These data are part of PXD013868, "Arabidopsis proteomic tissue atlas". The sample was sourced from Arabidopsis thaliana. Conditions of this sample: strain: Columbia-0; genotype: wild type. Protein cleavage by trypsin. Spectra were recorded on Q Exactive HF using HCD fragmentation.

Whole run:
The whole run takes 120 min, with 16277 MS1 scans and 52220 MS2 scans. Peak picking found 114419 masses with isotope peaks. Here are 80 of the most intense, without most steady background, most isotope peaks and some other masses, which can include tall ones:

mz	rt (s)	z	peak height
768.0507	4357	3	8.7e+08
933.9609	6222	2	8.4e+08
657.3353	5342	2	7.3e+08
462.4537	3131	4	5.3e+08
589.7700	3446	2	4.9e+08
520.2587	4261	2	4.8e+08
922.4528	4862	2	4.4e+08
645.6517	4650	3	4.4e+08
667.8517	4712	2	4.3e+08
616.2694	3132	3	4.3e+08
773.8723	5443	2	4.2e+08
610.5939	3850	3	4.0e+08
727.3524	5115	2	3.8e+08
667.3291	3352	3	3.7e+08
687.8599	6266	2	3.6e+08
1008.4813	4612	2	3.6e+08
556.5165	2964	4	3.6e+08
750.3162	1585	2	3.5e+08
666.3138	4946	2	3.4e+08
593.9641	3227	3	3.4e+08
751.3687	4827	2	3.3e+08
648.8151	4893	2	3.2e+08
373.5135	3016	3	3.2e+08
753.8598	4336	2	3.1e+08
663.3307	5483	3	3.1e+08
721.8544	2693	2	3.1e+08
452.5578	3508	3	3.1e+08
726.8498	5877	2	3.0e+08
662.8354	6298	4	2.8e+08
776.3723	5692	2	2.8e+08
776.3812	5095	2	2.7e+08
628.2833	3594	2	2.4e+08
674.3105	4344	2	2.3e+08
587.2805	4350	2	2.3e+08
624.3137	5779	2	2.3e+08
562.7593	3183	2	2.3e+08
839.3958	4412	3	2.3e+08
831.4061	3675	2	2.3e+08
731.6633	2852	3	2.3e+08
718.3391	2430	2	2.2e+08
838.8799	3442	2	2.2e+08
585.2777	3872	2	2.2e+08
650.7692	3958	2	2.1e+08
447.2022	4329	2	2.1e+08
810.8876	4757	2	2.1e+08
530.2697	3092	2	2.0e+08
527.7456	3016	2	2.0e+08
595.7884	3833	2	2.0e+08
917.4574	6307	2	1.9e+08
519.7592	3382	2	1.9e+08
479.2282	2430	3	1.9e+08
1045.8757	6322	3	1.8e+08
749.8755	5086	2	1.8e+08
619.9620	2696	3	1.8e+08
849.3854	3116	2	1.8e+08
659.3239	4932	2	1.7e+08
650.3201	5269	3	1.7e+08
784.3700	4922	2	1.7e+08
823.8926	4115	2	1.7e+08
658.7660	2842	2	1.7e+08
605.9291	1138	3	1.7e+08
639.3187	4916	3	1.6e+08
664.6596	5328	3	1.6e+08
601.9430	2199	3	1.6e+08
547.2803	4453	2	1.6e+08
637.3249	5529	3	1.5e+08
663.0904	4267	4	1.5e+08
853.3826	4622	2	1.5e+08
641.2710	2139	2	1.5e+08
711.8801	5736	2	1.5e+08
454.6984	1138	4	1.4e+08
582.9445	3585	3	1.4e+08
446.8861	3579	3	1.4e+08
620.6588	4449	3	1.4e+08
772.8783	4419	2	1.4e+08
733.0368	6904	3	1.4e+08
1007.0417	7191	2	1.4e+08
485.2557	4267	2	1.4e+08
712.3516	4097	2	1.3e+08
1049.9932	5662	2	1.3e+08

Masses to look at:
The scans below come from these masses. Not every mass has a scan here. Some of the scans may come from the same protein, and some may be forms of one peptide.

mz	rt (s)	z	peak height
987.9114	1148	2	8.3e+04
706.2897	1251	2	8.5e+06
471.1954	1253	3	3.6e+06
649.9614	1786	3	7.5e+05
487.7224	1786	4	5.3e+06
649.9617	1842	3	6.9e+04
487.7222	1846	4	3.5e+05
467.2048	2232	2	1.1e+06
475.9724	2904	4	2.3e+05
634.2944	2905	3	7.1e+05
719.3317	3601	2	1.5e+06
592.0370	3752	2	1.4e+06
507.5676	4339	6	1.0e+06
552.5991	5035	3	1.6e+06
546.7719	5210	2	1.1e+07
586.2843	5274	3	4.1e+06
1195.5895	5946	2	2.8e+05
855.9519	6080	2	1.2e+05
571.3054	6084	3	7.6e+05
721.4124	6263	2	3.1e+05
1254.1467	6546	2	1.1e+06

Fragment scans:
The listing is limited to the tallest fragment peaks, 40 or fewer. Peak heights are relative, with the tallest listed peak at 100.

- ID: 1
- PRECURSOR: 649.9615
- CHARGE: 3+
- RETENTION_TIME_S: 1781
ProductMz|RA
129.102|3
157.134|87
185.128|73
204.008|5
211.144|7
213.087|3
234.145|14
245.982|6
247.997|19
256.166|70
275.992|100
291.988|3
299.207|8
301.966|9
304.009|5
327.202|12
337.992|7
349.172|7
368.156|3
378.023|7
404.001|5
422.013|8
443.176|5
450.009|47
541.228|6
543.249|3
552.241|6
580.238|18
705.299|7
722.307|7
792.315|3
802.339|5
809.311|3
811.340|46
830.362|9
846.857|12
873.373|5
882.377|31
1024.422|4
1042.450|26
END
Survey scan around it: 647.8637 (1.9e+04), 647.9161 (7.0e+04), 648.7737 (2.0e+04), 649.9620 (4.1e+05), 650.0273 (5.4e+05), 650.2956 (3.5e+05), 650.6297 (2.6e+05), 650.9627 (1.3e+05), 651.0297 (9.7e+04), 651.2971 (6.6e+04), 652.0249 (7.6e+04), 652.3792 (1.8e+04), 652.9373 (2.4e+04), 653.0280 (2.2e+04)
Peak assignments:
y2	234.145
y3	349.172
y5	543.249
y8	830.362
y10	1042.450
y13 2+	705.299
y15 2+	811.340
y16 2+	846.857
y17 2+	882.377
b2	185.128
b3	256.166
b4	327.202
y1-H2O	129.102
y15-H2O 2+	802.339
y17-H2O 2+	873.373
a2	157.134
a4	299.207
int(PD)	213.087
int(TEH)	368.156
int(PDTE)	443.176
int(PDTEH)	580.238
Sequences that fit: {"ALAAPDTEHPN[Deamidated]GTEGHDSK": "95%"}

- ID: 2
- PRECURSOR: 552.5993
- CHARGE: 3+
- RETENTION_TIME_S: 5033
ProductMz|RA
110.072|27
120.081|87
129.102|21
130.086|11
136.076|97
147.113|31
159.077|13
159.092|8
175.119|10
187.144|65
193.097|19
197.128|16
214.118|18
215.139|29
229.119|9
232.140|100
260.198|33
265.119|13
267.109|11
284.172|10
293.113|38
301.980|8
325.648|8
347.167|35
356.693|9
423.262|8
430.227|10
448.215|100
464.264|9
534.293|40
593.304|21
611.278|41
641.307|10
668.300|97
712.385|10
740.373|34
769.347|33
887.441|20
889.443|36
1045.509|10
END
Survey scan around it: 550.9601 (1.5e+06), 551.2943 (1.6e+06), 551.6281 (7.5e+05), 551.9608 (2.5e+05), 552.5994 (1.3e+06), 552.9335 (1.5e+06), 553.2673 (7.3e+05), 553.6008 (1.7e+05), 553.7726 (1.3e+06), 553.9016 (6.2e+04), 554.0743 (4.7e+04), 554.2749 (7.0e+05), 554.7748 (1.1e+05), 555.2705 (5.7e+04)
Peak assignments:
y1	175.119
y2	232.140
y3	347.167
y4	448.215
y5	611.278
y6	668.300
y7	769.347
b2	214.118
b4	464.264
b5	593.304
b6	740.373
b7	887.441
b9	1045.509
y6-H2O 2+	325.648
int(TG)	159.077
int(YT)	265.119
int(HE)	267.109
H immonium	110.072
F immonium	120.081
Y immonium	136.076
Sequences that fit: {"VNLHEFFTGYTDGR": "99%"}

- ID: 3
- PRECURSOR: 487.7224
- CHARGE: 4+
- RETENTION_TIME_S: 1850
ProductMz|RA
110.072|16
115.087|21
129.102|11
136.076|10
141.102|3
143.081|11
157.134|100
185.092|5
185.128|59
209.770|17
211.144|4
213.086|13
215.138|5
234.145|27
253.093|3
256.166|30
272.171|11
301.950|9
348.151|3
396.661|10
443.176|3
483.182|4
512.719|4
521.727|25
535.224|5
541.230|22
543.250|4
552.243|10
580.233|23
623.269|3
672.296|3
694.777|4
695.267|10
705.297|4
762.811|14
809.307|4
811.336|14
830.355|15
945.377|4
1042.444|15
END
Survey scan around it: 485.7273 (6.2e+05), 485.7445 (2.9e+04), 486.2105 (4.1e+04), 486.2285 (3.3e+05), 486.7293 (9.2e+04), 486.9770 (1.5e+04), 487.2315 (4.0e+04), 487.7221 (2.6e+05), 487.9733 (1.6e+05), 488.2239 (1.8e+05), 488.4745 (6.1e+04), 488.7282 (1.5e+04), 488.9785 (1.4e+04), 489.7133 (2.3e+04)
Same neutral mass as scan 1, at another charge. Recurring here: that scan's b2, b3, y2, y5, y8, y10, y13 2+ and y15 2+.
Peak assignments:
y2	234.145
y5	543.250
y6	672.296
y8	830.355
y9	945.377
y10	1042.444
y10 2+	521.727
y10 3+	348.151
y13 2+	705.297
y14 2+	762.811
y15 2+	811.336
y15 3+	541.230
b2	185.128
b3	256.166
y1-H2O	129.102
y10-H2O 2+	512.719
a2	157.134
int(AA-CO)	115.087
int(AA)	143.081
int(PD-CO)	185.092
int(PD)	213.086
int(HD)	253.093
int(PDTE)	443.176
int(DTEH)	483.182
int(PDTEH)	580.233
H immonium	110.072
Sequences that fit: {"ALAAPDTEHPN[Deamidated]GTEGHDSK": "98%"}

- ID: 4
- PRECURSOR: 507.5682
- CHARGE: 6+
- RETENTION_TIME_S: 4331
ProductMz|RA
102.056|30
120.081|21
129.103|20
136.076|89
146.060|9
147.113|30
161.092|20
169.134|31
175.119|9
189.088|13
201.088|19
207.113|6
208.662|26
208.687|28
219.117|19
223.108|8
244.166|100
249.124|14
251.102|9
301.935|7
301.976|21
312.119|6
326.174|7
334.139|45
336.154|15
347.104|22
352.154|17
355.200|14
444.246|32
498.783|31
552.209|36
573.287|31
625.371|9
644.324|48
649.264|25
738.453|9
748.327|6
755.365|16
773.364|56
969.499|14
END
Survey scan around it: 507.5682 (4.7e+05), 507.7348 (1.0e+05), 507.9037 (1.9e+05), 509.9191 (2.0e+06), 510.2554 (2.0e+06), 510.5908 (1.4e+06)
Peak assignments: no ion series assigned
Sequences that fit: unassigned

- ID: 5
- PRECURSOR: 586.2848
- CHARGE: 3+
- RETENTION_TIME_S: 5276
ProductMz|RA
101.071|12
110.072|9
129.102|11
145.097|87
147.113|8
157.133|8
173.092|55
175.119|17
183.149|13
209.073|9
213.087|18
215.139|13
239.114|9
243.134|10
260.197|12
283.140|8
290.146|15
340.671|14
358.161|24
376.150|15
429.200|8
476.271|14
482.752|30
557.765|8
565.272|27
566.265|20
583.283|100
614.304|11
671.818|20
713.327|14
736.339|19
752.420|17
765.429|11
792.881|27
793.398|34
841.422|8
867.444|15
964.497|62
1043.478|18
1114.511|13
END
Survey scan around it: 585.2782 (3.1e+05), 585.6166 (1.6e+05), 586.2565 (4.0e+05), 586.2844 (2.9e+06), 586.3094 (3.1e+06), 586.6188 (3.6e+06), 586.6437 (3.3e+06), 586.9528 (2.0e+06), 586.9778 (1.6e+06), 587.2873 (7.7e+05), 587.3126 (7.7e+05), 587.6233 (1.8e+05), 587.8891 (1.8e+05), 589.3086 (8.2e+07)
Peak assignments:
y1	175.119
y2	290.146
y5	713.327
y6	841.422
y8	1043.478
y9	1114.511
y9 2+	557.765
y10 2+	614.304
y11 2+	671.818
y12 2+	736.339
y13 2+	792.881
b2	173.092
a2	145.097
int(LED)	358.161
int(ALED)	429.200
Sequences that fit: {"TALEDLASDKFFEDR": "99%"}
Probably mixed in: HTSLSGPIPDYISELK, charge 3, m/z 586.31; its peaks: y1 147.113, b2 239.114, y2 260.197, y4 476.271, b6 583.283, y6 752.420, y7 867.444, y8 964.497

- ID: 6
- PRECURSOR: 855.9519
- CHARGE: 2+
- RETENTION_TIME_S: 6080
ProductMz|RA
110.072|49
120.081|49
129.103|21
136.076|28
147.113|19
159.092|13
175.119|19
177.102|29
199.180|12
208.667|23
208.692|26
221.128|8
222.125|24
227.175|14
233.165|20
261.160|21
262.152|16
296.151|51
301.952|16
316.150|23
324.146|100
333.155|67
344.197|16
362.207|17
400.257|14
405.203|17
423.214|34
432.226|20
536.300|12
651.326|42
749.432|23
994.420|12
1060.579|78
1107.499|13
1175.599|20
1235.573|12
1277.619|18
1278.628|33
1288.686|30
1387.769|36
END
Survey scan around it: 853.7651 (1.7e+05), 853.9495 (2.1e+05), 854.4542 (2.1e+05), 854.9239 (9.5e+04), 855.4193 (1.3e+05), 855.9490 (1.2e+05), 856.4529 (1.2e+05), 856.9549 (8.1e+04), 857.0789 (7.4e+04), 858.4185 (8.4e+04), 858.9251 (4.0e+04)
Peak assignments:
y1	175.119
y7	749.432
y10	1060.579
y11	1175.599
y12	1288.686
y13	1387.769
b2	324.146
b3	423.214
b4	536.300
b5	651.326
b3-H2O	405.203
a2	296.151
H immonium	110.072
F immonium	120.081
W immonium	159.092
Sequences that fit: {"HWVLDPVDGTLGFVR": "90%"}

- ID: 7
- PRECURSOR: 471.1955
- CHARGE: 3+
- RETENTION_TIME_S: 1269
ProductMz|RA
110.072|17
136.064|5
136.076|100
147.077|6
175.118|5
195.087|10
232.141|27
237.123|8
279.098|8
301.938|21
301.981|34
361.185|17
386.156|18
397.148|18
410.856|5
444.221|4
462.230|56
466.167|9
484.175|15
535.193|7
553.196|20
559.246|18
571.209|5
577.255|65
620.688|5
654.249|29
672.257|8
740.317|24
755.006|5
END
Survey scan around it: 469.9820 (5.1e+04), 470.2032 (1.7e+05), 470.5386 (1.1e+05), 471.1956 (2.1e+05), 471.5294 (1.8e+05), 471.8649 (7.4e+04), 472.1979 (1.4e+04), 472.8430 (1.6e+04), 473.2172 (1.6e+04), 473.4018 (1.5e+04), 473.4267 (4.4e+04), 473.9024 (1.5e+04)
Peak assignments:
y1	175.118
y2	232.141
y3	361.185
y4	462.230
y5	577.255
y6	740.317
b2	195.087
b4	397.148
b5	484.175
b6	571.209
b7	672.257
y4-H2O	444.221
y5-H2O	559.246
b5-H2O	466.167
b6-H2O	553.196
b7-H2O	654.249
int(YD)	279.098
H immonium	110.072
Y immonium	136.076
Sequences that fit: {"HGSDSSTYDTEGR": "99%"}

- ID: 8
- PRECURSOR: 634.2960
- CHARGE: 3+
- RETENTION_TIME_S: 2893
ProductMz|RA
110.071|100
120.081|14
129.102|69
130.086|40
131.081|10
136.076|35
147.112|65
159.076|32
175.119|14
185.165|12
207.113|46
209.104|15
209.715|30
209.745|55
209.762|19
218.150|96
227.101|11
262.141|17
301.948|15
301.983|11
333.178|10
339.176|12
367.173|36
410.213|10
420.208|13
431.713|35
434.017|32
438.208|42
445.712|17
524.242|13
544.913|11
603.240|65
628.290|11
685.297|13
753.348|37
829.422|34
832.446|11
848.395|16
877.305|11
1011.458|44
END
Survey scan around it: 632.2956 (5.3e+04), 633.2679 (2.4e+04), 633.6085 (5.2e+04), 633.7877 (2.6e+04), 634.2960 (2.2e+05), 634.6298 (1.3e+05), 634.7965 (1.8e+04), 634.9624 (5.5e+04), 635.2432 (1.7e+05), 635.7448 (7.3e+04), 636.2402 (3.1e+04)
Peak assignments:
y1	147.112
y2	218.150
y3	333.178
y4	420.208
y8	848.395
y9	1011.458
b2	159.076
b4	367.173
b5	438.208
b8	753.348
b9 2+	445.712
y1-H2O	129.102
y1-NH3	130.086
a2	131.081
a4	339.176
a5	410.213
precursor-H2O 3+	628.290
int(AH)	209.104
H immonium	110.071
Y immonium	136.076
Sequences that fit: {"SAAHASLN[Deamidated]HYDEALSDAK": "95%"}

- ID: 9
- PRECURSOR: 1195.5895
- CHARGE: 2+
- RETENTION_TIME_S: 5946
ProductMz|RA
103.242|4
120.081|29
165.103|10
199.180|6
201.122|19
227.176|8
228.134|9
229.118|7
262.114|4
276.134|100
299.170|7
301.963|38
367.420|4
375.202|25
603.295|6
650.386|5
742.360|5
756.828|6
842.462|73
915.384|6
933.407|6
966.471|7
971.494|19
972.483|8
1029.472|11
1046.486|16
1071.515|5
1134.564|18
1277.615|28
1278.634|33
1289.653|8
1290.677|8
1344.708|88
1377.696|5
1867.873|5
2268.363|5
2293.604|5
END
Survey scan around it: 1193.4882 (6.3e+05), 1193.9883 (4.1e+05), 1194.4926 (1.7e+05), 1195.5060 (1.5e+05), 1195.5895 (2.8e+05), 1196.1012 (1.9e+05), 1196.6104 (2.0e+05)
Peak assignments:
y8	842.462
y9	971.494
y10	1134.564
y12	1344.708
b2	228.134
b3	299.170
b5	603.295
b8	933.407
b9	1046.486
b8-H2O	915.384
b9-NH3	1029.472
Sequences that fit: {"INAW[Trp->Kynurenin]NSDQLPIYEPGLDDVVK": "40%"}

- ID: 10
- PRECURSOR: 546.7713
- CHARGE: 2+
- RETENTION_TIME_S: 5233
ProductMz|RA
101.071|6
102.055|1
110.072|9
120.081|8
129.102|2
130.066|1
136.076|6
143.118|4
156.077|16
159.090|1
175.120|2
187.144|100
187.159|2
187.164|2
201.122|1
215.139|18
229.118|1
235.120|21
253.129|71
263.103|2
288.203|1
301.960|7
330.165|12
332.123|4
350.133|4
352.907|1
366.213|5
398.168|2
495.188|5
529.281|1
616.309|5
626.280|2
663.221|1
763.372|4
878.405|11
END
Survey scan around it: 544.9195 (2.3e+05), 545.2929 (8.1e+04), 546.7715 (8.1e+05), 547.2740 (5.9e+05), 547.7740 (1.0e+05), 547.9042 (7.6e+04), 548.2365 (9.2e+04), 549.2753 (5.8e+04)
Peak assignments:
y1	175.120
y2	288.203
y7	763.372
y8	878.405
b2	215.139
b3	330.165
a2	187.144
int(SI)	201.122
Sequences that fit: {"LTDPSGM[Oxidation]SIR": "35%"}

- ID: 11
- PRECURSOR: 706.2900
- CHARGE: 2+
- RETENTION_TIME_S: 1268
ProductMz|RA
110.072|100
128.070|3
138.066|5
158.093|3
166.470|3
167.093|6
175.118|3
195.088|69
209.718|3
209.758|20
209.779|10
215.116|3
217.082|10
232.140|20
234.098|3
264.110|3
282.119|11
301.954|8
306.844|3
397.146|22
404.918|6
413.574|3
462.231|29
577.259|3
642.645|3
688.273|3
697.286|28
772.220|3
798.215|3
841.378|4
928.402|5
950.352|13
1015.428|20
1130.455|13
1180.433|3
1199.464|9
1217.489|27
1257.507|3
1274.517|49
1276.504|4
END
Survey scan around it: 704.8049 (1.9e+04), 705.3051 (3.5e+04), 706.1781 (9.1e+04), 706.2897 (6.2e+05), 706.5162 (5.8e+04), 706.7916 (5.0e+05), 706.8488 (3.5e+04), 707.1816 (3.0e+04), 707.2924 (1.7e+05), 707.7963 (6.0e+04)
The same neutral mass as scan 7, at another charge and at about the same time. Recurring here: that scan's b2, b4, y1, y2, y4 and y5.
Peak assignments:
y1	175.118
y2	232.140
y4	462.231
y5	577.259
y7	841.378
y8	928.402
y9	1015.428
y10	1130.455
y11	1217.489
y12	1274.517
b2	195.088
b3	282.119
b4	397.146
b9	950.352
b11	1180.433
y1-NH3	158.093
y2-NH3	215.116
y11-H2O	1199.464
y12-NH3	1257.507
b3-H2O	264.110
a2	167.093
precursor-H2O 2+	697.286
int(DT)	217.082
H immonium	110.072
Sequences that fit: {"HGSDSSTYDTEGR": "99%"}

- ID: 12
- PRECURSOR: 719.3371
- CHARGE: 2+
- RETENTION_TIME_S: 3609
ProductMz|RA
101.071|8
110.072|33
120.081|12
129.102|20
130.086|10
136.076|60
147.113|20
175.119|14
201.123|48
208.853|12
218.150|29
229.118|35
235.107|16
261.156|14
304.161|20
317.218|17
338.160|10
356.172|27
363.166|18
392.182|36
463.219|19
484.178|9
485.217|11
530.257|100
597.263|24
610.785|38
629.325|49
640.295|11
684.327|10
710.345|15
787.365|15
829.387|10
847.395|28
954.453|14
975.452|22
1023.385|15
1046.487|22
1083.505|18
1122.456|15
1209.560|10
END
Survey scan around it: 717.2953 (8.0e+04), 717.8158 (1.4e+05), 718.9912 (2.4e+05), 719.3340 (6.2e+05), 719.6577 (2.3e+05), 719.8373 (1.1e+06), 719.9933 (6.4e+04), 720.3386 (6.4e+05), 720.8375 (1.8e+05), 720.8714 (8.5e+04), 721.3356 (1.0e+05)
Peak assignments:
y1	175.119
y2	304.161
y4	530.257
y5	629.325
y6	847.395
y7	975.452
y8	1046.487
y9	1209.560
b2	229.118
b3	392.182
b4	463.219
y6-H2O	829.387
a2	201.123
int(YA)	235.107
int(YAQ)	363.166
Q immonium	101.071
Y immonium	136.076
Sequences that fit: {"DIYAQW[Dioxidation]VPEER": "90%"}

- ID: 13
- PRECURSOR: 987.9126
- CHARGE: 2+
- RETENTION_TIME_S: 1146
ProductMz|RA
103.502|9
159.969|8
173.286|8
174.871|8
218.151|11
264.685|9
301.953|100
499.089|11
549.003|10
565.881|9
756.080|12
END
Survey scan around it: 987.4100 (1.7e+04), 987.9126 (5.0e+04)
Peak assignments:
y2	218.151
Sequences that fit: {"YEC[Carbamidomethyl]SEC[Carbamidomethyl]NFTVHLGC[Carbamidomethyl]AK": "55%"}

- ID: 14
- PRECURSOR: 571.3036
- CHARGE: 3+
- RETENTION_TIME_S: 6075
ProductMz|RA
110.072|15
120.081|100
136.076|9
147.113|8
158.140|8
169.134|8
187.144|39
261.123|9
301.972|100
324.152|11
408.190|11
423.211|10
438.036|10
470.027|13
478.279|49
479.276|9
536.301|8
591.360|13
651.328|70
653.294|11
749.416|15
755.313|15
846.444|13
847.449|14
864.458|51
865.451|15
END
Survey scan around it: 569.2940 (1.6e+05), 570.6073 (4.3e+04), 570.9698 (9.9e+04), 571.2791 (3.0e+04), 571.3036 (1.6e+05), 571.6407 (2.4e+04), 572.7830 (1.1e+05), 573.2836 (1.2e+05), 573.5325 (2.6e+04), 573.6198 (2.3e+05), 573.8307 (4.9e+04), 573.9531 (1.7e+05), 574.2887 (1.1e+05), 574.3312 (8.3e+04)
Peak assignments:
y4	478.279
y5	591.360
y8	864.458
b2	324.152
b3	423.211
b4	536.301
b5	651.328
b7	847.449
y8-H2O	846.444
H immonium	110.072
F immonium	120.081
Sequences that fit: {"HWVLDPVDGTLGFVR as its M+1 isotope": "99%"}

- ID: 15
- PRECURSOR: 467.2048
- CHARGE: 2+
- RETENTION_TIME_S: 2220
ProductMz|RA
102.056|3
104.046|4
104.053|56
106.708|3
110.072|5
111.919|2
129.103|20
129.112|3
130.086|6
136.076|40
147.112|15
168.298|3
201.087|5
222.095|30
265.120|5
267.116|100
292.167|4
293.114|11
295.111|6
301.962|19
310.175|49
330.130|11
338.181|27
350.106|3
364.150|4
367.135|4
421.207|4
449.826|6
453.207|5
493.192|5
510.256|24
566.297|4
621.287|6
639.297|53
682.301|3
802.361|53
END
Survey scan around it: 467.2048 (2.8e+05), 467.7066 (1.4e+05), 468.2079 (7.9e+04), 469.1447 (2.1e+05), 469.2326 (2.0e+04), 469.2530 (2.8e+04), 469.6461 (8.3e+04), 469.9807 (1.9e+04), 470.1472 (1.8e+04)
Peak assignments:
y1	147.112
y2	310.175
y4	510.256
y5	639.297
y6	802.361
b2	295.111
y1-H2O	129.103
y1-NH3	130.086
y2-H2O	292.167
y3-H2O	421.207
y5-H2O	621.287
a2	267.116
int(EA)	201.087
int(YE-CO)	265.120
int(YE)	293.114
int(EAE)	330.130
int(YEA)	364.150
int(YEAE)	493.192
E immonium	102.056
M immonium	104.053
Y immonium	136.076
Sequences that fit: {"MYEAEYK": "99%"}

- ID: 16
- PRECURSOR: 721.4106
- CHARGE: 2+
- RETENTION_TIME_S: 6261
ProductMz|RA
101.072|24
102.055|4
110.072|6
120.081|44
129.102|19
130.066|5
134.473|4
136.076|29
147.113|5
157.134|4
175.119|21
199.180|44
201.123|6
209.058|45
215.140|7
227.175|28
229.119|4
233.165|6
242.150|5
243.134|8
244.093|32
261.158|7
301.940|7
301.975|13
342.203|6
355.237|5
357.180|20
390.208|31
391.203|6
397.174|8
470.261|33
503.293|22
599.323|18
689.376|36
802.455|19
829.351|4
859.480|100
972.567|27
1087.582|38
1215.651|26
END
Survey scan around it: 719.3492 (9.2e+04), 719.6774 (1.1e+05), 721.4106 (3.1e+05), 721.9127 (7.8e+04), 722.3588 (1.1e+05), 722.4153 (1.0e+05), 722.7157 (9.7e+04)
Peak assignments:
y1	175.119
y3	390.208
y4	503.293
y5	689.376
y6	802.455
y7	859.480
y8	972.567
y9	1087.582
y10	1215.651
b2	227.175
b3	355.237
b4	470.261
y10-H2O 2+	599.323
a2	199.180
int(IS)	201.123
int(DI)	229.119
int(LQ)	242.150
int(QD)	244.093
int(LQD)	357.180
Q immonium	101.072
Sequences that fit: {"LLQDIGLWISQR": "99%"}

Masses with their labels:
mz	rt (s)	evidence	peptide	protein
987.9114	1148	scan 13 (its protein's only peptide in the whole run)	YEC[Carbamidomethyl]SEC[Carbamidomethyl]NFTVHLGC[Carbamidomethyl]AK (uncertain)	Zinc finger PHD-type domain-containing protein (A0A5S9XUH1), if the peptide is right (rests on one peptide)
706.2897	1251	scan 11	HGSDSSTYDTEGR	PXG3
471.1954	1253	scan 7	HGSDSSTYDTEGR	PXG3
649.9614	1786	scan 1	ALAAPDTEHPN[Deamidated]GTEGHDSK	PXG3
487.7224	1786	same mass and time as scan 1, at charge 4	ALAAPDTEHPN[Deamidated]GTEGHDSK	PXG3
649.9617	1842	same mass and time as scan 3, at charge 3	ALAAPDTEHPN[Deamidated]GTEGHDSK	PXG3
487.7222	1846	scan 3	ALAAPDTEHPN[Deamidated]GTEGHDSK	PXG3
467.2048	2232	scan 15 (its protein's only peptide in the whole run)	MYEAEYK	Transmembrane protein (DUF616) (F4HV06) (rests on one peptide)
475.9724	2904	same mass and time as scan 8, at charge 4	SAAHASLN[Deamidated]HYDEALSDAK	HOP2
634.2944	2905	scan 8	SAAHASLN[Deamidated]HYDEALSDAK	HOP2
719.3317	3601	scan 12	DIYAQW[Dioxidation]VPEER	UGD3
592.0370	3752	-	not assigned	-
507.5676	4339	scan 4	not assigned	-
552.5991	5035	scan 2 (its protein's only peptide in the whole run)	VNLHEFFTGYTDGR	JMJ25 (rests on one peptide)
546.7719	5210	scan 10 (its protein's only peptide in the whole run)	LTDPSGM[Oxidation]SIR (only a guess)	TIR domain-containing protein (A0A5S9XKN8), if the peptide is right (rests on one peptide)
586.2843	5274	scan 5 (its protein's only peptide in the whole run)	TALEDLASDKFFEDR	RSA1 (rests on one peptide)
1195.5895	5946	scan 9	INAW[Trp->Kynurenin]NSDQLPIYEPGLDDVVK (only a guess)	UGD3, if the peptide is right
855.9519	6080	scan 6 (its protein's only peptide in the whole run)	HWVLDPVDGTLGFVR	AHL (rests on one peptide)
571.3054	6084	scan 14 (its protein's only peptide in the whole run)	HWVLDPVDGTLGFVR as its M+1 isotope	AHL (rests on one peptide)
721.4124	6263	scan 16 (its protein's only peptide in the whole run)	LLQDIGLWISQR	PFK1 (rests on one peptide)
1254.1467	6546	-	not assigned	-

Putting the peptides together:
- Scans 1, 3, 7 and 11: 2 peptides of Probable peroxygenase 3 (PXG3, O22788). These scans cover residues 39-57 and 133-145 of its 236 residues.